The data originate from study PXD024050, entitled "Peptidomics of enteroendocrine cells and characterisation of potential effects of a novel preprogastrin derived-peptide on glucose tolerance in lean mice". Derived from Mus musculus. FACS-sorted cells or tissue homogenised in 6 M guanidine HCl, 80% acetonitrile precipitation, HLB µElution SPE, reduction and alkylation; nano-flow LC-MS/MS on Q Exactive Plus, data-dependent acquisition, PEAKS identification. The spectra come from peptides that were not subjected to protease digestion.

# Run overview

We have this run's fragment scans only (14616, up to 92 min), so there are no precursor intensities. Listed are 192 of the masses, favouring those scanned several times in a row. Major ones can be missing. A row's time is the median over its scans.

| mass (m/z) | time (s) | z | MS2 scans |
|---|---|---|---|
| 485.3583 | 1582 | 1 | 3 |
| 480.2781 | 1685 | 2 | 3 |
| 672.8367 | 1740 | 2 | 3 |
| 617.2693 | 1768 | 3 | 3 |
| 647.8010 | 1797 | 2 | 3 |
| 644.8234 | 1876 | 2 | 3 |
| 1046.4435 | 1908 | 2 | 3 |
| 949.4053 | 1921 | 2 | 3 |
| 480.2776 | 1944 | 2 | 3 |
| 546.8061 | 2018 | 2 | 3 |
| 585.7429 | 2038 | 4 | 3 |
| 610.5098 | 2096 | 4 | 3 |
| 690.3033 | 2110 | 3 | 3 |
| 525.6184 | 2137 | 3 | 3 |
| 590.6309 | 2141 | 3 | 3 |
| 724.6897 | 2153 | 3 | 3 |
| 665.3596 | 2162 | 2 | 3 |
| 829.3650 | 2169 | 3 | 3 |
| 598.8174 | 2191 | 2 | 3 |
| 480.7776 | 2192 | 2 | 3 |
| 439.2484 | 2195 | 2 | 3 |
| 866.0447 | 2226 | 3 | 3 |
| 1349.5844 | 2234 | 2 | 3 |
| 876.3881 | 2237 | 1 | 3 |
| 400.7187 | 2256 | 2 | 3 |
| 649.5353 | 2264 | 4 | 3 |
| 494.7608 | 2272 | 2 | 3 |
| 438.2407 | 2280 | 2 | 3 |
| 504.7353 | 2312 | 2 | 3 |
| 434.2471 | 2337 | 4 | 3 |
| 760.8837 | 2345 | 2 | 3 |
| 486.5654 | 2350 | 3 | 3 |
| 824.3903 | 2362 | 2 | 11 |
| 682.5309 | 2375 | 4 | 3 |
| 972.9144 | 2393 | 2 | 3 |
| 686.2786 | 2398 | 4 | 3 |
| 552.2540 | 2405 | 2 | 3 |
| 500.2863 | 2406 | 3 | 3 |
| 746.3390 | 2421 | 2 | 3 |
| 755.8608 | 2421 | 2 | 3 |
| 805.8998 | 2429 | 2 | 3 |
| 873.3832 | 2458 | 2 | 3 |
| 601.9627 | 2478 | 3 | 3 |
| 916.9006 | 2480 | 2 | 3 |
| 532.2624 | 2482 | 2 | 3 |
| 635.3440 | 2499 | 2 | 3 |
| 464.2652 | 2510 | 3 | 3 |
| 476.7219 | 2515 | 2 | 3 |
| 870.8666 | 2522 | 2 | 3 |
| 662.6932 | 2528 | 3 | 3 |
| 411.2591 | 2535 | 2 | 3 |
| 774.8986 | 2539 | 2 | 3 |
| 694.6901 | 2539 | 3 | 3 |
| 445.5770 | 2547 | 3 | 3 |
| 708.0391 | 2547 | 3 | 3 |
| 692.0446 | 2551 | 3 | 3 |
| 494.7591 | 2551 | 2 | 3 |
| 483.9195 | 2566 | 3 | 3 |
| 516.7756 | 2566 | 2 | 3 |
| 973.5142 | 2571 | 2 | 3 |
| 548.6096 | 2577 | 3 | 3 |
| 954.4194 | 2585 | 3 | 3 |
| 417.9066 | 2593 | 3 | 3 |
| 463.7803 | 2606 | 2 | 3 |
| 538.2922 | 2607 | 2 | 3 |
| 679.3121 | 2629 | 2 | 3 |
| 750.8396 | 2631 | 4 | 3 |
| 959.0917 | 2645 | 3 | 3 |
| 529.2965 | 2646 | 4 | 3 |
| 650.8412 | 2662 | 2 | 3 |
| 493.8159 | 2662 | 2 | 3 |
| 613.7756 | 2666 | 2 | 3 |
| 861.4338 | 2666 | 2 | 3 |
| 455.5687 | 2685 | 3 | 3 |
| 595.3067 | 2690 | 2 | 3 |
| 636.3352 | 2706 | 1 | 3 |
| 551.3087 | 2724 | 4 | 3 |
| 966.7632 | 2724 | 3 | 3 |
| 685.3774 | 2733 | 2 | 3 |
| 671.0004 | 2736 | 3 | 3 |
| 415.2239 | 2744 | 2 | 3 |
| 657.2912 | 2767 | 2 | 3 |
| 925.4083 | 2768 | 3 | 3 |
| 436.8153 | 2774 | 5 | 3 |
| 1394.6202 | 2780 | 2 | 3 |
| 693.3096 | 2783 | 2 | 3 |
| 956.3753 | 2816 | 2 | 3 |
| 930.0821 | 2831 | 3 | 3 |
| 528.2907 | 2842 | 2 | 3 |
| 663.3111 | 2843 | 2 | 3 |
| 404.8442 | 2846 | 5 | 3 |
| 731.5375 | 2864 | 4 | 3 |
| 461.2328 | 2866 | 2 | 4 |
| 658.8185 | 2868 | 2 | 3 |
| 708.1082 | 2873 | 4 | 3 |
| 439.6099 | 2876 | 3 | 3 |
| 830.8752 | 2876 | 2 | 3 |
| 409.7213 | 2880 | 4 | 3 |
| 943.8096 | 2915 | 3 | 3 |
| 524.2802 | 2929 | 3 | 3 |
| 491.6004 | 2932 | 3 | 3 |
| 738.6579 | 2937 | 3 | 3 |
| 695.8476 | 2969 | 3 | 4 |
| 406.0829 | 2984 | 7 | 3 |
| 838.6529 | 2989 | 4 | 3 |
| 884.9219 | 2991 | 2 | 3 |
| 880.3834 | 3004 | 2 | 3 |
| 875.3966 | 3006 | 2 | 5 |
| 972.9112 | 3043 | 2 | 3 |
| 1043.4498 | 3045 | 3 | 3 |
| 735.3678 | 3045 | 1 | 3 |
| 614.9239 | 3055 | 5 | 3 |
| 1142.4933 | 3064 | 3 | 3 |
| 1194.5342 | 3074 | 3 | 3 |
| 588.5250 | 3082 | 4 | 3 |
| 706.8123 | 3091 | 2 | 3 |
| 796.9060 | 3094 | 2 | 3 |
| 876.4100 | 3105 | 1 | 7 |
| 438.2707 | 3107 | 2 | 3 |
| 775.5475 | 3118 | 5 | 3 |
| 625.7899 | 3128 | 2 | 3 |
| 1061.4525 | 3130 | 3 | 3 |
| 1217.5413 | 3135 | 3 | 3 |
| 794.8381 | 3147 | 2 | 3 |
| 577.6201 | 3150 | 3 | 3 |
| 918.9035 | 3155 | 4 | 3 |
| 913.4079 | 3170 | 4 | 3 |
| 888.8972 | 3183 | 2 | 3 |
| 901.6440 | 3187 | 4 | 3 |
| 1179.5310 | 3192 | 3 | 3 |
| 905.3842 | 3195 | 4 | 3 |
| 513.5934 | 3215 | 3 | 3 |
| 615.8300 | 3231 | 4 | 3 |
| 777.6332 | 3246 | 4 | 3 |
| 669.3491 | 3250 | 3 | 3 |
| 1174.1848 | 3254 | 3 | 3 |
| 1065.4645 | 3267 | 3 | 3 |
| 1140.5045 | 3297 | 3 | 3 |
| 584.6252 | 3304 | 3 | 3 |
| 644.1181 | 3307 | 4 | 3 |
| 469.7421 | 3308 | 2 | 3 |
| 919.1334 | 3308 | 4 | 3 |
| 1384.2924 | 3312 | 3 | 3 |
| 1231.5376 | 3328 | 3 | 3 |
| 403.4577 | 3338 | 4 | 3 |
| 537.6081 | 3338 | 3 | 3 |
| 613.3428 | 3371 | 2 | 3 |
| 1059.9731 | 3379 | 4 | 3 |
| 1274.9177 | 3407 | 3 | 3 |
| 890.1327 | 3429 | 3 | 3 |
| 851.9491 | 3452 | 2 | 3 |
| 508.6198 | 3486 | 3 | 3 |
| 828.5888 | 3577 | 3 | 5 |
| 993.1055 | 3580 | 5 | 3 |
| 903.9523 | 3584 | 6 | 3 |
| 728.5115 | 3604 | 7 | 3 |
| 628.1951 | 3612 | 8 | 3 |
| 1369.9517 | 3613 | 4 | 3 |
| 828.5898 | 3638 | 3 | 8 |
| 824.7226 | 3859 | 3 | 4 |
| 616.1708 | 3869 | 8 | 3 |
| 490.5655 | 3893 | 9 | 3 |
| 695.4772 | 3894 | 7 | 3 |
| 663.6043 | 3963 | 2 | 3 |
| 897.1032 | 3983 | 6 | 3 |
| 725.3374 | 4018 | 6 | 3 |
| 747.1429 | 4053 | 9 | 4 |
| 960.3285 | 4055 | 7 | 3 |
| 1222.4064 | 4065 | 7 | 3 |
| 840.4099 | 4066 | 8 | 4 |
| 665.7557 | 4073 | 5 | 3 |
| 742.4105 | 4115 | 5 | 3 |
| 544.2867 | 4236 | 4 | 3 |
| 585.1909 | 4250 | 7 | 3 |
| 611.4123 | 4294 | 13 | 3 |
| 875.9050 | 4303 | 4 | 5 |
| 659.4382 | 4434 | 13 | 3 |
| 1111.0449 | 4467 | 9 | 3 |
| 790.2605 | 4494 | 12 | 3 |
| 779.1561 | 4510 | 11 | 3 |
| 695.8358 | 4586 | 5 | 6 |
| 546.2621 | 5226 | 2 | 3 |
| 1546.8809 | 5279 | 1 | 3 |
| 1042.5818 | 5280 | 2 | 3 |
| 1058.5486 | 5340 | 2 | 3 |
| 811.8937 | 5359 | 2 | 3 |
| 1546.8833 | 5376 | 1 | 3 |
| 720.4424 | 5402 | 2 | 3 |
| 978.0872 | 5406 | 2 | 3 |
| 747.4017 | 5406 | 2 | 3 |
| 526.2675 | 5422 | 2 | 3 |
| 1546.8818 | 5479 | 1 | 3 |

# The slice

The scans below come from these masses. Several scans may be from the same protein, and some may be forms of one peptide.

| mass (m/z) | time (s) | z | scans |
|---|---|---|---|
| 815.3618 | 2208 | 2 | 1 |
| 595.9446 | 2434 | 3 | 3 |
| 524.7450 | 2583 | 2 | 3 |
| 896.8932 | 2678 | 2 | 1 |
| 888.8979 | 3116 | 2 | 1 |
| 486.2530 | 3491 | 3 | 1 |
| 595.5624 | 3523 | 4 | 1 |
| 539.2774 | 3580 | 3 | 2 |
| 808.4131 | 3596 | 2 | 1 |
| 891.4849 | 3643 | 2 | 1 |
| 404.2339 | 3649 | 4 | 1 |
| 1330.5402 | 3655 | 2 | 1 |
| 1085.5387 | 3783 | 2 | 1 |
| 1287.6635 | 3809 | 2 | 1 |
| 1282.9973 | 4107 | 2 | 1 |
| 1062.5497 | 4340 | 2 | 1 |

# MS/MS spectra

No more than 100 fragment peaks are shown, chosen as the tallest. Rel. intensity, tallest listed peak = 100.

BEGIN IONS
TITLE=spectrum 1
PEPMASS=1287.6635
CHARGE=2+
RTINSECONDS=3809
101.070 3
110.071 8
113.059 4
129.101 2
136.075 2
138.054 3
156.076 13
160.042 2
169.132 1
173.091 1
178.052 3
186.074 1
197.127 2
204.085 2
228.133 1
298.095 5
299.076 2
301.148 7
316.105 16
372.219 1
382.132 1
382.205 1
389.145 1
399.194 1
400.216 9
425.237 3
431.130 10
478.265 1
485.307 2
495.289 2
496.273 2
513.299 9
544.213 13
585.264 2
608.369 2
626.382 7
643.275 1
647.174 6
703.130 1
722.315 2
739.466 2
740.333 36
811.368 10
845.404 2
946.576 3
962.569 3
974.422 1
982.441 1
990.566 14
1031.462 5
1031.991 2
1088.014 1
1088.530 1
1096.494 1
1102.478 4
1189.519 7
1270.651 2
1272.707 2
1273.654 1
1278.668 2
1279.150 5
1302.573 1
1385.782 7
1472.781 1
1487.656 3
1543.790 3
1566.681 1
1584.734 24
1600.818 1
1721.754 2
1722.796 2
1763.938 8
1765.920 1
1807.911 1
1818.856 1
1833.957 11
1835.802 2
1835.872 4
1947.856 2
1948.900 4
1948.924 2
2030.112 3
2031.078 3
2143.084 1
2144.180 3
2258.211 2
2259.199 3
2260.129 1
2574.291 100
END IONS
Fragment ions: y1 +H at 156.076, y2 +C[Carbamidomethyl] at 316.105, y3 +D at 431.130, y4 +L at 544.213, y5 +V at 643.275, y6 +P at 740.333, y7 +A at 811.368, y8 +Y at 974.422, y9 +G at 1031.462, y10 +A at 1102.478, y11 +S at 1189.519, y15 at 1584.734, y18 +LNH at 1948.924, b2 +TA at 173.091, b3 +Q at 301.148, b4 +V at 400.216, b5 +I at 513.299, b6 +I at 626.382, b7 +L at 739.466, b9 +NH at 990.566, b12 +PGQ at 1272.707, b13 +I at 1385.782, b17 at 1763.938, b20 +APV at 2031.078, b21 +L at 2144.180, b22 +D at 2259.199, y2-H2O at 298.095, y6-H2O at 722.315, b4-H2O at 382.205, b5-H2O at 495.289, b5-NH3 at 496.273, b6-H2O at 608.369, a4 at 372.219, a5 at 485.307, a9 at 962.569, prec-NH3²⁺ at 1279.150, prec at 2574.291, PV-CO internal at 169.132, PV internal at 197.127, QV internal at 228.133, LDC[Carbamidomethyl] internal at 389.145, PVLD internal at 425.237, PVLDC[Carbamidomethyl] internal at 585.264, imm Q at 101.070, imm H at 110.071, imm Y at 136.075
Best candidate: TAQVIILNHPGQISAGYAPVLDC[Carbamidomethyl]H
Reliability: firm, 99%
Source protein: Elongation factor 1-alpha 1 (Eef1a1, P10126)

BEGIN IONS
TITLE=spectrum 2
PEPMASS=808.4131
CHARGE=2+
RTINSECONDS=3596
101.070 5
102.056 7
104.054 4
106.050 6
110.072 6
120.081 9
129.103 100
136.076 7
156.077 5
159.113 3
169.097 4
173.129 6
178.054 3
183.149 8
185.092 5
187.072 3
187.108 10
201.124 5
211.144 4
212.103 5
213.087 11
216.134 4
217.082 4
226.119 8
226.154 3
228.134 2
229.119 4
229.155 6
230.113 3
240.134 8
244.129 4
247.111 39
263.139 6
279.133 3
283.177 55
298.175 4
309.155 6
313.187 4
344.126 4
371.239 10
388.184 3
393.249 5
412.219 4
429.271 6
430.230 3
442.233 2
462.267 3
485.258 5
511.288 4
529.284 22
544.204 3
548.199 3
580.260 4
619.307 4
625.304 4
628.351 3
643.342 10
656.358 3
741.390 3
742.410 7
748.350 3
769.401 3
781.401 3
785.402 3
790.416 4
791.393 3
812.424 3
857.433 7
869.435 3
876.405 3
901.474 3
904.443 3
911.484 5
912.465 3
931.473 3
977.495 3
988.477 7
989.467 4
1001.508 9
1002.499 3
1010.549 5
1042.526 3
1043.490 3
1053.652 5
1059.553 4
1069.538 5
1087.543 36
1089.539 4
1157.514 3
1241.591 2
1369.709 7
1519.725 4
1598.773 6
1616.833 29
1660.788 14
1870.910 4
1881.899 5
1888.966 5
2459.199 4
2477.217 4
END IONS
Fragment ions: y2 +PM at 247.111, y5 +PGK at 529.284, y6 +V at 628.351, b2 +KS at 216.134, b4 +GD at 388.184, b7 +AAI at 643.342, b8 +V at 742.410, b9 +D at 857.433, b10 +M at 988.477, b11 +V at 1087.543, b14 +PGK at 1369.709, b11-H2O at 1069.538, a11 at 1059.553, PGK internal at 283.177, imm M at 104.054
Best candidate: KSGDAAIVDMVPGKPM
Reliability: firm, 99%
Source protein: Elongation factor 1-alpha 1 (Eef1a1, P10126)

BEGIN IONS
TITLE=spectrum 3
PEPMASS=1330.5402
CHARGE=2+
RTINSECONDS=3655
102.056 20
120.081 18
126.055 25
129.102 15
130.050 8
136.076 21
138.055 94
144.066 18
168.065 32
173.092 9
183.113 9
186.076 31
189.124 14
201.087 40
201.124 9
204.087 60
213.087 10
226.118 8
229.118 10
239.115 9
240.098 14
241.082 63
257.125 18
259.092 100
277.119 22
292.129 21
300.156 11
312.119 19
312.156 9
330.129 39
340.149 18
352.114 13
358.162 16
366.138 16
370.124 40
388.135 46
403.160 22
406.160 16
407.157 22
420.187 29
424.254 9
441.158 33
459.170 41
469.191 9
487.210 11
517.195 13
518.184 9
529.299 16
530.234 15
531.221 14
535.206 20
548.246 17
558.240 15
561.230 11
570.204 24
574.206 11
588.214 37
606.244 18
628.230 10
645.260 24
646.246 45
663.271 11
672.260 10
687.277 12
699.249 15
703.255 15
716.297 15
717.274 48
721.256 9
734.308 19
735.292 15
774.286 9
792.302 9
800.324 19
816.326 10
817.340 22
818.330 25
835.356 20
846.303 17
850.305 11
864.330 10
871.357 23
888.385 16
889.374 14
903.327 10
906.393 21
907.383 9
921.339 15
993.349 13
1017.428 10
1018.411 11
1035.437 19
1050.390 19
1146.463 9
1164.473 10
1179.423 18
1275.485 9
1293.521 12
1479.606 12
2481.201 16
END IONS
Fragment ions: y2 +VA at 189.124, b2 +QQ at 257.125, b3 +Y at 420.187, b4 +Q at 548.246, b5 +D at 663.271, b6 +A at 734.308, b7 +T at 835.356, b8 +A at 906.393, b9 +E at 1035.437, b10 +E at 1164.473, b11 +E at 1293.521, y3-H2O at 300.156, y5-H2O at 558.240, b2-H2O at 239.115, b2-NH3 at 240.098, b3-NH3 at 403.160, b4-H2O at 530.234, b4-NH3 at 531.221, b5-H2O at 645.260, b5-NH3 at 646.246, b6-H2O at 716.297, b7-H2O at 817.340, b7-NH3 at 818.330, b8-H2O at 888.385, b8-NH3 at 889.374, b9-H2O at 1017.428, b9-NH3 at 1018.411, b10-H2O at 1146.463, AEE-H2O internal at 312.119, AEE internal at 330.129, EEV-H2O internal at 340.149, EEV internal at 358.162, EEE-H2O internal at 370.124, EEE internal at 388.135, EFE internal at 406.160, YQD internal at 407.157, AEEE internal at 459.170, EFEE internal at 535.206, imm E at 102.056, imm F at 120.081, imm Y at 136.076
Best candidate: QQYQDATAEEEGEFEEEAEEEVA
Reliability: firm, 99%
Source protein: Tubulin beta-4B chain (Tubb4b, P68372)

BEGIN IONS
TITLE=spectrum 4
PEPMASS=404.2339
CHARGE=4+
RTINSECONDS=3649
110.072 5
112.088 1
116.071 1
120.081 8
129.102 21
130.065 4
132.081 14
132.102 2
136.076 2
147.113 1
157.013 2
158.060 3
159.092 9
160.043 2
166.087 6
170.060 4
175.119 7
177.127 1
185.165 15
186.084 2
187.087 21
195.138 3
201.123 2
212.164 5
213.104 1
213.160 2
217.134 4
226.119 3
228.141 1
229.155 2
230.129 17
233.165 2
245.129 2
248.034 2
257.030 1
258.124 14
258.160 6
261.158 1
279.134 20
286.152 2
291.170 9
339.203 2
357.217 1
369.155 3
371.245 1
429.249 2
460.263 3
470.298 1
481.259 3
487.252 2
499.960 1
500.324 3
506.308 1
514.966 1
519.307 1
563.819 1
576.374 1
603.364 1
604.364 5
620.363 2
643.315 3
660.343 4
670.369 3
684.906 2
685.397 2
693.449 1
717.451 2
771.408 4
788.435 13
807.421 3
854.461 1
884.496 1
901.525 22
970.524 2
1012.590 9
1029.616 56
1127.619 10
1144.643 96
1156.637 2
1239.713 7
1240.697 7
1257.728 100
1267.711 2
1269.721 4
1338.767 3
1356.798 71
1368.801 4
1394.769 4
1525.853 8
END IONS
Fragment ions: y1 +R at 175.119, y3 +RE at 460.263, y5 +AE at 660.343, y6 +K at 788.435, y7 +L at 901.525, y8 +K at 1029.616, y9 +D at 1144.643, y10 +L at 1257.728, y11 +V at 1356.798, y12³⁺ +W at 514.966, b2 +AW at 258.124, y2-H2O at 286.152, y5-NH3 at 643.315, y6-NH3 at 771.408, y7-NH3 at 884.496, y8-NH3 at 1012.590, y8-H2O²⁺ at 506.308, y9-NH3 at 1127.619, y9-H2O²⁺ at 563.819, y10-H2O at 1239.713, y10-NH3 at 1240.697, y10-H2O²⁺ at 620.363, y12-NH3 at 1525.853, a2 at 230.129, VL-CO internal at 185.165, VL internal at 213.160, LDKL internal at 470.298, imm R-NH3 at 112.088, imm W at 159.092
Best candidate: AWVLDKLKAERER
Reliability: firm, 99%
Source protein: Elongation factor 1-alpha 1 (Eef1a1, P10126) (or a close relative)

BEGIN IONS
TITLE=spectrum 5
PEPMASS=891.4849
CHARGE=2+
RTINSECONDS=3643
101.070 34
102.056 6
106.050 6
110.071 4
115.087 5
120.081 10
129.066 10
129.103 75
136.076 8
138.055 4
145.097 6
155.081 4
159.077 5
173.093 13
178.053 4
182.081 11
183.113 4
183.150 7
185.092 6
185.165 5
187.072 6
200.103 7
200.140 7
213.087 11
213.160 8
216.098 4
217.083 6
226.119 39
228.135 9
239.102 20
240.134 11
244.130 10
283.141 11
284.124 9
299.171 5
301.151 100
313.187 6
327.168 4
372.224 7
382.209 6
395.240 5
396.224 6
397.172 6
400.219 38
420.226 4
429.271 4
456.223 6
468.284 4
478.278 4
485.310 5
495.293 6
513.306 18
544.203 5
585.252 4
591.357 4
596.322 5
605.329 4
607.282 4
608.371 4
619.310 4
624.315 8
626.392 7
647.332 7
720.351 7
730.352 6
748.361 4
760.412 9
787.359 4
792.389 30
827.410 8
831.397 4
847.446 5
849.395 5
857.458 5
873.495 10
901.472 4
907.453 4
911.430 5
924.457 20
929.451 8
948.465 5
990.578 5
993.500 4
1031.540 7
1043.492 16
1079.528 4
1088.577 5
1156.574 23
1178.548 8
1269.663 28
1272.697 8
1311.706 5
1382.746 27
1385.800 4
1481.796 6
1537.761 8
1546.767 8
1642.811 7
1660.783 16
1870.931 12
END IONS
Compared with scan 1, the neutral mass is about 792.36 Da lighter. Shared peaks include scan 1's b2, b3, b4, b5, b6, b9, b12 and b13. Shifted by that mass: scan 1's y9 to 239.102 (y2 here), y11 to 397.172 (y4 here), y15 to 792.389 (y8 here), y18 to 1156.574 (y11 here).
Fragment ions: y1 +Y at 182.081, y2 +G at 239.102, y4 +SA at 397.172, y8 at 792.389, y9 +H at 929.451, y10 +N at 1043.492, y11 +L at 1156.574, y12 +I at 1269.663, y13 +I at 1382.746, y14 +V at 1481.796, b2 +TA at 173.093, b3 +Q at 301.151, b4 +V at 400.219, b5 +I at 513.306, b6 +I at 626.392, b9 +LNH at 990.578, b12 +PGQ at 1272.697, b13 +I at 1385.800, y9-H2O at 911.430, y9-H2O²⁺ at 456.223, b2-H2O at 155.081, b3-H2O at 283.141, b3-NH3 at 284.124, b4-H2O at 382.209, b5-H2O at 495.293, b6-H2O at 608.371, a2 at 145.097, a4 at 372.224, a5 at 485.310, AG internal at 129.066, SA internal at 159.077, VI-CO internal at 185.165, AQ internal at 200.103, QV-CO internal at 200.140, VI internal at 213.160, SAG internal at 216.098, QV internal at 228.135, AQV internal at 299.171, PGQI internal at 396.224, ILNH internal at 478.278, imm Q at 101.070, imm H at 110.071, imm Y at 136.076
Best candidate: TAQVIILNHPGQISAGY
Reliability: firm, 99%
Source protein: Elongation factor 1-alpha 1 (Eef1a1, P10126)

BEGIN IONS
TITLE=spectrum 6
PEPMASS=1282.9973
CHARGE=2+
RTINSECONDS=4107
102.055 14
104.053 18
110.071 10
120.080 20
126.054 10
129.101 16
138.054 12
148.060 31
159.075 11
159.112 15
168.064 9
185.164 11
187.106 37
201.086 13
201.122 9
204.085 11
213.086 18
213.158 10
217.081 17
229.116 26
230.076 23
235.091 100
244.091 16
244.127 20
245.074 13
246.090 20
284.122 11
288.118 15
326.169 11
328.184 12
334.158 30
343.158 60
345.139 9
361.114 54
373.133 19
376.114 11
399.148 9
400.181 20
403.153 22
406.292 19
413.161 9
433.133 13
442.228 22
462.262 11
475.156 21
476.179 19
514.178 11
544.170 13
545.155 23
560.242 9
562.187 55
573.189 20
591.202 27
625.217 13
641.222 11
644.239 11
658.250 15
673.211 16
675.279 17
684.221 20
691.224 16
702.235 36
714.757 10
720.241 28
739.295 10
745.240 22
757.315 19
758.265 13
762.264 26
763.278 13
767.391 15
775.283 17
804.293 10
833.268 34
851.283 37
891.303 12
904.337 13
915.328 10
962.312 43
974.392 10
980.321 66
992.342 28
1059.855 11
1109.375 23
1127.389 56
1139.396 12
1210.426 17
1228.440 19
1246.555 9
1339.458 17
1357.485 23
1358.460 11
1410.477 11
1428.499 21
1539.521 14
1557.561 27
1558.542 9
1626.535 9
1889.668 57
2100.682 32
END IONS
Fragment ions: y1 +E at 148.060, y2 +S at 235.091, y3 +V at 334.158, b2 +TG at 159.075, b3 +E at 288.118, b4 +G at 345.139, b5 +M at 476.179, b6 +D at 591.202, b7 +E at 720.241, b8 +M at 851.283, b9 +E at 980.321, b10 +F at 1127.389, b11 +T at 1228.440, b12 +E at 1357.485, b13 +A at 1428.499, b14 +E at 1557.561, b17 +SNM at 1889.668, y2-H2O at 217.081, b6-H2O at 573.189, b7-H2O at 702.235, b8-H2O at 833.268, b9-H2O at 962.312, b10-H2O at 1109.375, b11-H2O at 1210.426, b12-H2O at 1339.458, GEG internal at 244.091, DLV internal at 328.184, NDL internal at 343.158, MND internal at 361.114, MDE internal at 376.114, EGMD internal at 433.133, NDLV internal at 442.228, NMND internal at 475.156, imm E at 102.055, imm M at 104.053, imm F at 120.080
Best candidate: TGEGMDEMEFTEAESNMNDLVSE
Reliability: firm, 99%
Source protein: Tubulin beta-4B chain (Tubb4b, P68372) (or a close relative)

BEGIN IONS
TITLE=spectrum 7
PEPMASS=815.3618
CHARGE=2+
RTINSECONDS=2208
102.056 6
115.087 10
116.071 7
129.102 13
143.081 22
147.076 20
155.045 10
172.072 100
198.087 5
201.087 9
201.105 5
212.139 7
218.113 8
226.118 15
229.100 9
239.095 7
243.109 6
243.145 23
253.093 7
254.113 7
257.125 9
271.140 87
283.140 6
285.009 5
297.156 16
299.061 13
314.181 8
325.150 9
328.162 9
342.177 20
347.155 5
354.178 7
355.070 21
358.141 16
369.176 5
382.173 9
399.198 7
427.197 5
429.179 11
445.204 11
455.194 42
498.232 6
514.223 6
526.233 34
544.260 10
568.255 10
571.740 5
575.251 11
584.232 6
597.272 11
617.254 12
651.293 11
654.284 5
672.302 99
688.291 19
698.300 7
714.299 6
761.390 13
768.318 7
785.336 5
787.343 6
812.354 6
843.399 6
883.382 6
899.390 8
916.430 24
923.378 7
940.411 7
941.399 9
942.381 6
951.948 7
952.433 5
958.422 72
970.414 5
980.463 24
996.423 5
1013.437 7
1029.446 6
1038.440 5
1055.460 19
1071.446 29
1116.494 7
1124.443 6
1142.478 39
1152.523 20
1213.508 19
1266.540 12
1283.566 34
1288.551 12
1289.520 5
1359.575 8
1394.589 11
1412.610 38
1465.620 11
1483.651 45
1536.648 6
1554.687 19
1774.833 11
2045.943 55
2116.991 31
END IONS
Fragment ions: y2 +AG at 147.076, y3 +A at 218.113, y4 +E at 347.155, y6 +PM at 575.251, y7 +P at 672.302, y11 at 1116.494, y13 +GD at 1288.551, y14 +A at 1359.575, b2 +GN at 172.072, b3 +V at 271.140, b4 +A at 342.177, b5 +G at 399.198, b6 +D at 514.223, b9 +SKN at 843.399, b10 +D at 958.422, b11 +P at 1055.460, b12 +P at 1152.523, b13 +M at 1283.566, b14 +E at 1412.610, b15 +A at 1483.651, b16 +A at 1554.687, y7-H2O at 654.284, y12-H2O at 1213.508, b2-NH3 at 155.045, b3-NH3 at 254.113, b4-NH3 at 325.150, b5-NH3 at 382.173, b7-NH3 at 584.232, b10-H2O at 940.411, b10-NH3 at 941.399, b11-NH3 at 1038.440, b12-NH3²⁺ at 568.255, b13-NH3 at 1266.540, b14-H2O at 1394.589, b14-NH3²⁺ at 698.300, b15-H2O at 1465.620, a3 at 243.145, a4 at 314.181, AA-CO internal at 115.087, AA internal at 143.081, EA internal at 201.087, PM-CO internal at 201.105, PM internal at 229.100, PME internal at 358.141, PMEA internal at 429.179, DSKN internal at 445.204, PPME internal at 455.194, PPMEA internal at 526.233, PPMEAA internal at 597.272, imm E at 102.056
Best candidate: GNVAGDSKNDPPMEAAG
Reliability: firm, 99%
Source protein: Elongation factor 1-alpha 1 (Eef1a1, P10126)

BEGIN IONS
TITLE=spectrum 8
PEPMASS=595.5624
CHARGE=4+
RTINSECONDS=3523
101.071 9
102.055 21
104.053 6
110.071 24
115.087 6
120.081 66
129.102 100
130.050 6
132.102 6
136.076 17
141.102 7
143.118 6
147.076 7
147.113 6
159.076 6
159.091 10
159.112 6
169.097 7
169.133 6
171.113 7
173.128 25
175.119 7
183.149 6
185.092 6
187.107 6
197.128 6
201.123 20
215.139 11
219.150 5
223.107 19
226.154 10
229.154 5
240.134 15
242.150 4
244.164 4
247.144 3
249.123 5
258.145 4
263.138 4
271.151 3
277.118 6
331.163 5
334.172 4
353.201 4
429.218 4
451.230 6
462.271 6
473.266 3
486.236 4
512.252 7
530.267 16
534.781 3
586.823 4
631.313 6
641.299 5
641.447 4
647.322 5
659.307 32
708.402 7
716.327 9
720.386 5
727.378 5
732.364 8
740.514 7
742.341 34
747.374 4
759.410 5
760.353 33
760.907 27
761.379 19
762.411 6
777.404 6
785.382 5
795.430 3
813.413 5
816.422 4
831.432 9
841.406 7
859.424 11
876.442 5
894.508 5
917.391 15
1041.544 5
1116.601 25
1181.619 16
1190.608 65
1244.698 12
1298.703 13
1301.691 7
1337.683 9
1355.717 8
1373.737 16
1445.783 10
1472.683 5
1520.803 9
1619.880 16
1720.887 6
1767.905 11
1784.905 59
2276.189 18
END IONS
Fragment ions: y2 +FG at 223.107, y7²⁺ at 353.201, y8 +G at 762.411, y11 +PKE at 1116.601, y12 +K at 1244.698, y13 +E at 1373.737, y14 +F at 1520.803, y14²⁺ at 760.907, y15 +V at 1619.880, b2 +NR at 271.151, b4 +TG at 429.218, b5 +T at 530.267, b6 +E at 659.307, b7 +T at 760.353, b8 +V at 859.424, y13-H2O at 1355.717, b5-H2O at 512.252, b6-H2O at 641.299, b7-H2O at 742.341, b8-H2O at 841.406, a6 at 631.313, a7 at 732.364, a8 at 831.432, SVF internal at 334.172, KSVF internal at 462.271, imm E at 102.055, imm F at 120.081
Best candidate: NRTGTETVFEKPKEGPAKSVFG
Reliability: firm, 99%
Source protein: Musculoskeletal embryonic nuclear protein 1 (Mustn1, Q99JI1)

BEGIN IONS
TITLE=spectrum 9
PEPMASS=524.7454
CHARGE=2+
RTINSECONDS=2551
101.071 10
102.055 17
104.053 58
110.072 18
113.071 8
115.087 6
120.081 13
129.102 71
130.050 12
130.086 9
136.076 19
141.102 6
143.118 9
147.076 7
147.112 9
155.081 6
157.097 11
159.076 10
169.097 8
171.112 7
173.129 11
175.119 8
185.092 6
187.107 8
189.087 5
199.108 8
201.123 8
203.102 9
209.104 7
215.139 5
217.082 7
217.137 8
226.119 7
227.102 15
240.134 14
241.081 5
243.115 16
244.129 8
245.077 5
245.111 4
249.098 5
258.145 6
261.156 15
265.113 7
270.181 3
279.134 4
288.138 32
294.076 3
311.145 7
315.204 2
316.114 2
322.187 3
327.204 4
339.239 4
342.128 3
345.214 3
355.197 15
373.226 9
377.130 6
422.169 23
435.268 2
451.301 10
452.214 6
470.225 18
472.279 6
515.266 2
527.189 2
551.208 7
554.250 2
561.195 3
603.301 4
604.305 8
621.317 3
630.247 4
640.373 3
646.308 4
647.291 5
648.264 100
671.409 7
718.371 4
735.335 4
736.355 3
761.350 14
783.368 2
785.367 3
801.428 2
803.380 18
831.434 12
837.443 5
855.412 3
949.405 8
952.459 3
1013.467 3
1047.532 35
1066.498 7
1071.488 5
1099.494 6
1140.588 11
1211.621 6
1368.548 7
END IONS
Fragment ions: y2 +DC[Carbamidomethyl] at 294.076, y3 +K at 422.169, y4 +E at 551.208, y5 +P at 648.264, y6 +L at 761.350, y8 +GM at 949.405, b2 +VG at 157.097, b3 +M at 288.138, y5-H2O at 630.247, a2 at 129.102, PEK internal at 355.197, PEKD internal at 470.225, imm E at 102.055, imm M at 104.053
Best candidate: VGMLPEKDC[Carbamidomethyl]
Reliability: firm, 99%
Source protein: Destrin (Dstn, Q9R0P5)

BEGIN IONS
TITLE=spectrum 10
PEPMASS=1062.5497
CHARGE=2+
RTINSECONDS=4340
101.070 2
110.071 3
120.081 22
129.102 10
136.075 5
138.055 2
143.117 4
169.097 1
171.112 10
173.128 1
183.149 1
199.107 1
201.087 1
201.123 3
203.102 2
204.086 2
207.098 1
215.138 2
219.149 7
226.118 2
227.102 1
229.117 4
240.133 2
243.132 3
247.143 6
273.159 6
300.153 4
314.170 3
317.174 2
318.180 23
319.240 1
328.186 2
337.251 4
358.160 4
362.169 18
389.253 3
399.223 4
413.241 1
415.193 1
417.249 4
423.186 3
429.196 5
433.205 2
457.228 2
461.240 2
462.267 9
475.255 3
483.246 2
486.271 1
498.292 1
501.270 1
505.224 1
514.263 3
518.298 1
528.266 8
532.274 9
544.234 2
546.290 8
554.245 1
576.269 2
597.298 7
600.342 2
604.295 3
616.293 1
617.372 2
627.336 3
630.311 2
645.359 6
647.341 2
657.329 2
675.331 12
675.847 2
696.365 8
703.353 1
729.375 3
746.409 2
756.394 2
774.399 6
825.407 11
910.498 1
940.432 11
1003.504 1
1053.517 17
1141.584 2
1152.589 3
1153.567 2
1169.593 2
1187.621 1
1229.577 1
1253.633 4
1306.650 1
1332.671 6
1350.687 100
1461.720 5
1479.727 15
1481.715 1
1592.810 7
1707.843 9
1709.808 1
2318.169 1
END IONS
Fragment ions: y5 at 597.298, y6 +V at 696.365, y7 +E at 825.407, y8 +D at 940.432, y9 +I at 1053.517, y10 +V at 1152.589, y11 +T at 1253.633, y12 +P at 1350.687, y12²⁺ at 675.847, y13 +E at 1479.727, y14 +L at 1592.810, y15 +D at 1707.843, b2 +AV at 171.112, b3 +F at 318.180, b4 +V at 417.249, b5 +D at 532.274, b6 +L at 645.359, b7 +E at 774.399, y4-H2O at 423.186, y12-H2O at 1332.671, y13-H2O at 1461.720, b5-H2O at 514.263, b7-H2O at 756.394, a2 at 143.117, a4 at 389.253, a7 at 746.409, TV-CO internal at 173.128, PT internal at 199.107, TV internal at 201.123, LE-CO internal at 215.138, VF-CO internal at 219.149, EP internal at 227.102, DL internal at 229.117, LE internal at 243.132, VF internal at 247.143, VDL internal at 328.186, DLE internal at 358.160, FVD internal at 362.169, VDLE internal at 457.228, VFVD internal at 461.240, FVDL internal at 475.255, imm F at 120.081, imm Y at 136.075
Best candidate: AVFVDLEPTVIDEVRTGTY
Reliability: firm, 99%
Source protein: Tubulin alpha-1B chain (Tuba1b, P05213) (or a close relative)

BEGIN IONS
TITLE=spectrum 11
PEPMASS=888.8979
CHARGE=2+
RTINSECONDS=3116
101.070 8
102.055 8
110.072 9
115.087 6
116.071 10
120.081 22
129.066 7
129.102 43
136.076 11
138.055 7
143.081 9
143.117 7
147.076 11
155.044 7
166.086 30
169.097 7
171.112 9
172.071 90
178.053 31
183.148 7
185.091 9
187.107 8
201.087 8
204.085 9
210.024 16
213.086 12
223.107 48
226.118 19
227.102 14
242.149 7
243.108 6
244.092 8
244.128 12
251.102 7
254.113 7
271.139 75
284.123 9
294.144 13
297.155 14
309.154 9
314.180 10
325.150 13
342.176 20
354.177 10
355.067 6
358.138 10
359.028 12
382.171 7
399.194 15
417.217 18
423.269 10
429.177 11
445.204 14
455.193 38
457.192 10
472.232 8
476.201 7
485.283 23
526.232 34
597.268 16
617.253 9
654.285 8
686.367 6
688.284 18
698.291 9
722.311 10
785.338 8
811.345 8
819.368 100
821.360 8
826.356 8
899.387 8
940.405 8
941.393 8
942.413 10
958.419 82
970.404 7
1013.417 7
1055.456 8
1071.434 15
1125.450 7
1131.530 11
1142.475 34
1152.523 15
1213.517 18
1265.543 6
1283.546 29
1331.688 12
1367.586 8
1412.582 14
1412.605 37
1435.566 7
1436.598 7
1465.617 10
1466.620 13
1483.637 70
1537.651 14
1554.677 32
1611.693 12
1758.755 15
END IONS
Compared with scan 7, this peptide measures about 147.07 Da heavier. Recurring here: scan 7's b3, b4, b5, b10, b12, b14, b15 and b16. Moved by the same mass: that scan's y2 to 294.144 (y3 here), y6 to 722.311 (y7 here), y7 to 819.368 (y8 here).
Fragment ions: y1 +F at 166.086, y2 +G at 223.107, y3 +A at 294.144, y7 at 722.311, y8 +P at 819.368, b2 +GN at 172.071, b3 +V at 271.139, b4 +A at 342.176, b5 +G at 399.194, b10 at 958.419, b12 +PP at 1152.523, b14 +ME at 1412.605, b15 +A at 1483.637, b16 +A at 1554.677, b17 +G at 1611.693, b2-NH3 at 155.044, b3-NH3 at 254.113, b4-NH3 at 325.150, b5-NH3 at 382.171, b10-H2O at 940.405, b10-NH3 at 941.393, b13-H2O at 1265.543, b14-NH3²⁺ at 698.291, b15-NH3 at 1466.620, b16-NH3 at 1537.651, a4 at 314.180, AG-CO internal at 101.070, AA-CO internal at 115.087, AG internal at 129.066, AA internal at 143.081, VA-CO internal at 143.117, VA internal at 171.112, DP-CO internal at 185.091, EA internal at 201.087, DP internal at 213.086, AGD internal at 244.092, PMEA internal at 429.177, DSKN internal at 445.204, PPME internal at 455.193, PPMEA internal at 526.232, PPMEAA internal at 597.268, imm E at 102.055, imm F at 120.081
Best candidate: GNVAGDSKNDPPMEAAGF
Reliability: firm, 99%
Source protein: Elongation factor 1-alpha 1 (Eef1a1, P10126)

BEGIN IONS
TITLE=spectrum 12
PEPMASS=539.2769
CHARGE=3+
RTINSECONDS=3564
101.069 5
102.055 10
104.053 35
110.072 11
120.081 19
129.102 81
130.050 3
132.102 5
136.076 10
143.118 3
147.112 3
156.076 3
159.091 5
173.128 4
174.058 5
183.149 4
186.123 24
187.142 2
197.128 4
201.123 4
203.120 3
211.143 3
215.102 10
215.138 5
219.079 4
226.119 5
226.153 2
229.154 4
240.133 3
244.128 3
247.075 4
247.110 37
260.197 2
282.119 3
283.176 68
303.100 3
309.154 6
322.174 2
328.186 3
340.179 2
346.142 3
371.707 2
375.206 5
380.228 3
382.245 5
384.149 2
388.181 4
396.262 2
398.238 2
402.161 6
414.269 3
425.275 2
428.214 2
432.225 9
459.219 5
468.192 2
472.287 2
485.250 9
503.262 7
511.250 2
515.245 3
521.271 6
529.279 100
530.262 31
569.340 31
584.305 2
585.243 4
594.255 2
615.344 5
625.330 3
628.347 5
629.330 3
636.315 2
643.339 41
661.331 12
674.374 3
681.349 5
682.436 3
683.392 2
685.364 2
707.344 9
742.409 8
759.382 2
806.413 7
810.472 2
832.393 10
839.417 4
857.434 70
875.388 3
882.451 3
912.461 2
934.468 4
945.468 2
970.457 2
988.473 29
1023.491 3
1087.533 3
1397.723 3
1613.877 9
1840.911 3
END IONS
Same neutral mass as scan 2, at another charge. The peaks in common include scan 2's b7, b8, b9, b10, b11, y2, y5 and y6.
Fragment ions: y2 +PM at 247.110, y3 +K at 375.206, y4 +G at 432.225, y5 +P at 529.279, y6 +V at 628.347, y7 +M at 759.382, b4 at 388.181, b5 +A at 459.219, b6 +A at 530.262, b7 +I at 643.339, b7²⁺ at 322.174, b8 +V at 742.409, b8²⁺ at 371.707, b9 +D at 857.434, b10 +M at 988.473, b11 +V at 1087.533, b14²⁺ +PGK at 685.364, b7-H2O at 625.330, b9-H2O at 839.417, b10-H2O at 970.457, a7 at 615.344, GK internal at 186.123, VP internal at 197.128, VD internal at 215.102, DM-CO internal at 219.079, KP internal at 226.153, DM internal at 247.075, PGK internal at 283.176, IVD internal at 328.186, VDM internal at 346.142, PGKP internal at 380.228, VPGK internal at 382.245, imm M at 104.053
Best candidate: KSGDAAIVDMVPGKPM
Reliability: firm, 99%
Source protein: Elongation factor 1-alpha 1 (Eef1a1, P10126)

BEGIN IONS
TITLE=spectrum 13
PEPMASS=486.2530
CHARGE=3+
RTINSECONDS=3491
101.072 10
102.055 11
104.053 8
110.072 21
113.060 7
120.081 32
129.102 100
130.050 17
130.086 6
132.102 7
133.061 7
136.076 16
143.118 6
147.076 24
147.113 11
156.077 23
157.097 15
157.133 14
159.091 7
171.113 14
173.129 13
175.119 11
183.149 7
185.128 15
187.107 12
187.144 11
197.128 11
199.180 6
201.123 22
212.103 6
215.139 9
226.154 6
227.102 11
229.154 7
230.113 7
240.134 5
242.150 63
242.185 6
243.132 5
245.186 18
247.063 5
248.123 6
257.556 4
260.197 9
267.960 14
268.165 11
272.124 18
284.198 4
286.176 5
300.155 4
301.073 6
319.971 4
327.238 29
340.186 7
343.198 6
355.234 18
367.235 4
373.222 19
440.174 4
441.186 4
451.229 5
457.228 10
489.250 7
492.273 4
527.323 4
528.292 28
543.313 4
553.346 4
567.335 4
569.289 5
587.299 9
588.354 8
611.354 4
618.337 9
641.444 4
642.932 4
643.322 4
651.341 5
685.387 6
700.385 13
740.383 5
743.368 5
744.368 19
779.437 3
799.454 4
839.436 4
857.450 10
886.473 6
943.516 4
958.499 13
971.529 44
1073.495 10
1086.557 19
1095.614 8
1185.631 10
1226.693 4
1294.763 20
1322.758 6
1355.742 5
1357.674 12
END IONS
Fragment ions: y1 +H at 156.077, y4 +PFK at 528.292, y5 +D at 643.322, y6 +T at 744.368, y7 +I at 857.450, y8 +T at 958.499, y10 +GA at 1086.557, y11 +V at 1185.631, y13 +GD at 1357.674, b2 +VG at 157.097, b3 +D at 272.124, b13²⁺ at 651.341, y7-H2O at 839.436, a2 at 129.102, GAT-H2O internal at 212.103, GAT internal at 230.113, ATI-H2O internal at 268.165, ATI internal at 286.176, GATI internal at 343.198, PFK internal at 373.222, imm H at 110.072, imm F at 120.081
Best candidate: VGDVGATITDPFKH
Reliability: firm, 99%
Source protein: Destrin (Dstn, Q9R0P5)

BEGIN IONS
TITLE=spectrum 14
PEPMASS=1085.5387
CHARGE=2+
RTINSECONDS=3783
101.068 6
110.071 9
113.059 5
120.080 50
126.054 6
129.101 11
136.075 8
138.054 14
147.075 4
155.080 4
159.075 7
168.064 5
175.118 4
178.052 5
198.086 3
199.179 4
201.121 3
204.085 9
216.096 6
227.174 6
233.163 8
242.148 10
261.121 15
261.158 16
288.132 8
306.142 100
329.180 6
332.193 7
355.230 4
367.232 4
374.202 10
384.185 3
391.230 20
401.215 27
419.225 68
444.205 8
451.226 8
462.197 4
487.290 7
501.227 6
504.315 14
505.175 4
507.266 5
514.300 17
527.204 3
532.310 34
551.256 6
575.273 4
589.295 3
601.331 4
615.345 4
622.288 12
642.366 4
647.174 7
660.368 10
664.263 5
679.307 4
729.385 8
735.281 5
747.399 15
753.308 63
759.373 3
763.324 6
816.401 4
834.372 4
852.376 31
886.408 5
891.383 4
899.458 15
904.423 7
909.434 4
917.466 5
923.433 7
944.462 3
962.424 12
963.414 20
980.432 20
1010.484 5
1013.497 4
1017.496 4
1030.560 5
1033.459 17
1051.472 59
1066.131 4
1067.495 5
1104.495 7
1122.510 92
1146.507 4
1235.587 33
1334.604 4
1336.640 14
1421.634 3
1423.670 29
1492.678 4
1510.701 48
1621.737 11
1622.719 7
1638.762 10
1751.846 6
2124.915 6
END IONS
Fragment ions: y4 at 444.205, y5 +G at 501.227, y7 +HD at 753.308, y8 +V at 852.376, y9 +Q at 980.432, y10 +A at 1051.472, y11 +A at 1122.510, y12 +I at 1235.587, y13 +T at 1336.640, y14 +S at 1423.670, y15 +S at 1510.701, y16 +Q at 1638.762, y17 +L at 1751.846, b2 +SA at 159.075, b3 +F at 306.142, b4 +L at 419.225, b5 +L at 532.310, b6 +Q at 660.368, b7 +S at 747.399, y8-H2O at 834.372, y9-H2O at 962.424, y9-NH3 at 963.414, y10-H2O at 1033.459, y11-H2O at 1104.495, y15-H2O at 1492.678, y16-NH3 at 1621.737, b3-H2O at 288.132, b4-H2O at 401.215, b5-H2O at 514.300, b7-H2O at 729.385, b9-H2O at 917.466, a4 at 391.230, a5 at 504.315, GP internal at 155.080, QS-H2O internal at 198.086, LL-CO internal at 199.179, QS internal at 216.096, LL internal at 227.174, FL-CO internal at 233.163, LQ internal at 242.148, FL internal at 261.158, LQS internal at 329.180, AFL internal at 332.193, LLQ internal at 355.230, imm H at 110.071, imm F at 120.080
Best candidate: SAFLLQSSTIAAQVHDGPQEA
Reliability: firm, 99%
Source protein: Polymeric immunoglobulin receptor (Pigr, O70570)

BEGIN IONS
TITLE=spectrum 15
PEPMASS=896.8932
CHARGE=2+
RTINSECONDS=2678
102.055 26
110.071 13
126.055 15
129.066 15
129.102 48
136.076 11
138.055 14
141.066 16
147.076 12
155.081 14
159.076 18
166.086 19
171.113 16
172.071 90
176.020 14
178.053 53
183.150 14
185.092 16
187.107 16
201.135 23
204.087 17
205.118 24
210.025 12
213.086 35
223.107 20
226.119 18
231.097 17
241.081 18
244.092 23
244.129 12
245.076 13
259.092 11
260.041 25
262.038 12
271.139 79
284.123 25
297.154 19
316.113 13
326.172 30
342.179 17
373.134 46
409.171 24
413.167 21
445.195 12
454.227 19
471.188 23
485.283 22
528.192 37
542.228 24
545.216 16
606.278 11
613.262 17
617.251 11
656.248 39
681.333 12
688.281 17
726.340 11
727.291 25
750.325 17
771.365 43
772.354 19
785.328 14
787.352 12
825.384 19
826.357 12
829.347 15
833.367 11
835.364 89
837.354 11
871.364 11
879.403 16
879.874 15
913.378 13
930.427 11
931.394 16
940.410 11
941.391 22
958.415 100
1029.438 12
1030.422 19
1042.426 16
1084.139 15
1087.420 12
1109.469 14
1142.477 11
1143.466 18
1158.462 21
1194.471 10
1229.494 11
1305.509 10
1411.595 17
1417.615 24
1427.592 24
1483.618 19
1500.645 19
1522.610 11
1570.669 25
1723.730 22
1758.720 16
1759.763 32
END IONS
Against scan 11, this peptide measures about 15.99 Da heavier. The peaks in common include scan 11's b2, b3, b4, b10, y1 and y2. Shifted by that mass: scan 11's b16 to 1570.669, y8 to 835.364.
Fragment ions: y1 +F at 166.086, y2 +G at 223.107, y8 at 835.364, b2 +GN at 172.071, b3 +V at 271.139, b4 +A at 342.179, b10 at 958.415, b15²⁺ at 750.325, b16 +A at 1570.669, y8-CH4SO at 771.365, b9-H2O at 825.384, b10-H2O at 940.410, b10-NH3 at 941.391, a10 at 930.427, AGD internal at 244.092, PPM[Oxidation]E internal at 471.188, PPM[Oxidation]EA internal at 542.228, PPM[Oxidation]EAA internal at 613.262, imm E at 102.055
Best candidate: GNVAGDSKNDPPM[Oxidation]EAAGF
Reliability: good, 90%
Source protein: Elongation factor 1-alpha 1 (Eef1a1, P10126)

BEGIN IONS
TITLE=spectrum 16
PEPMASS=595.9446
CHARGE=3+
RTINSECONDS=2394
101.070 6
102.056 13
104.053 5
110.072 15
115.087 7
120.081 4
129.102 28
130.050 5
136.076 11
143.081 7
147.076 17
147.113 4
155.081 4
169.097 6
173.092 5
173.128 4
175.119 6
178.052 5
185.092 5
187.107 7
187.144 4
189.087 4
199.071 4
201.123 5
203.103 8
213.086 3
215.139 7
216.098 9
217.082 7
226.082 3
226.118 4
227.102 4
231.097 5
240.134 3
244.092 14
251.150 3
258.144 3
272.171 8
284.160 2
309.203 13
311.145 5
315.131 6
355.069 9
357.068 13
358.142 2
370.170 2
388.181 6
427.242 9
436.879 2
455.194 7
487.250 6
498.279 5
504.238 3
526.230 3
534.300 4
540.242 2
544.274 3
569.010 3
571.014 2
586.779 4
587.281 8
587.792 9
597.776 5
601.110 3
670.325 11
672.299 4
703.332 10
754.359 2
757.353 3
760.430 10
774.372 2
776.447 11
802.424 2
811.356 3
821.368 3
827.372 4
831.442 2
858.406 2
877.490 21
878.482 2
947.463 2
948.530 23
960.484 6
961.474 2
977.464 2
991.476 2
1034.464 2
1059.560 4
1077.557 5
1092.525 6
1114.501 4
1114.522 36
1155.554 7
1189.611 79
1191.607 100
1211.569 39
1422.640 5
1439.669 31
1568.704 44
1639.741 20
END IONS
Compared with scan 7, this peptide measures about 156.10 Da heavier. Shared peaks include scan 7's y2 and y7. Shifted by that mass: that scan's b3 to 427.242 (b4 here), b4 to 498.279 (b5 here), b6 to 670.325 (b7 here), b10 to 1114.522 (b11 here), b11 to 1211.569 (b12 here).
Fragment ions: y2 +AG at 147.076, y7 at 672.299, b4 at 427.242, b5 +A at 498.279, b7 +GD at 670.325, b8 +S at 757.353, b11 +KND at 1114.522, b12 +P at 1211.569, b14 +PM at 1439.669, b15 +E at 1568.704, b16 +A at 1639.741, b3-NH3 at 311.145, b12-NH3²⁺ at 597.776, b14-NH3 at 1422.640, AGD internal at 244.092, PME internal at 358.142, GDSK internal at 388.181, PPME internal at 455.194, PPMEA internal at 526.230, imm E at 102.056, imm M at 104.053
Best candidate: RGNVAGDSKNDPPMEAAG
Reliability: firm, 99%
Source protein: Elongation factor 1-alpha 1 (Eef1a1, P10126)

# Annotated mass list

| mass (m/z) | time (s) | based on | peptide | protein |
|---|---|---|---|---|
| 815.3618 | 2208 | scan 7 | GNVAGDSKNDPPMEAAG | Eef1a1 |
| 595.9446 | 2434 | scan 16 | RGNVAGDSKNDPPMEAAG | Eef1a1 |
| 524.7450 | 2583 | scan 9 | VGMLPEKDC[Carbamidomethyl] | Dstn |
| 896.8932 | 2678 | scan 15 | GNVAGDSKNDPPM[Oxidation]EAAGF | Eef1a1 |
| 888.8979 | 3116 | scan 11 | GNVAGDSKNDPPMEAAGF | Eef1a1 |
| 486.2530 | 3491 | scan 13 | VGDVGATITDPFKH | Dstn |
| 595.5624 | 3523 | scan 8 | NRTGTETVFEKPKEGPAKSVFG | Mustn1 |
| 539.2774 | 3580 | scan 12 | KSGDAAIVDMVPGKPM | Eef1a1 |
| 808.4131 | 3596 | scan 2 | KSGDAAIVDMVPGKPM | Eef1a1 |
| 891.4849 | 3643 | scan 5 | TAQVIILNHPGQISAGY | Eef1a1 |
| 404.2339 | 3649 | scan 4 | AWVLDKLKAERER | Eef1a1 (or a close relative) |
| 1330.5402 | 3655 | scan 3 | QQYQDATAEEEGEFEEEAEEEVA | Tubb4b |
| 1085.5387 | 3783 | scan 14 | SAFLLQSSTIAAQVHDGPQEA | Pigr |
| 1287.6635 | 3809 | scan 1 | TAQVIILNHPGQISAGYAPVLDC[Carbamidomethyl]H | Eef1a1 |
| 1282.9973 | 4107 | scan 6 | TGEGMDEMEFTEAESNMNDLVSE | Tubb4b (or a close relative) |
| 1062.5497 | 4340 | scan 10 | AVFVDLEPTVIDEVRTGTY | Tuba1b (or a close relative) |

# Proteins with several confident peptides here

- Scans 1, 2, 4, 5, 7, 11, 12, 15 and 16: 7 peptides of Elongation factor 1-alpha 1 (Eef1a1, P10126). These scans cover residues 57-69, 322-364 and 395-410 of its 462 residues. 1 of the peptides could also come from a close relative.
- Scans 3 and 6: 2 peptides of Tubulin beta-4B chain (Tubb4b, P68372). These scans cover residues 399-421 and 423-445 of its 445 residues. 1 of the peptides could also come from a close relative.
- Scans 9 and 13: 2 peptides of Destrin (Dstn, Q9R0P5). These scans cover residues 57-70 and 72-80 of its 165 residues.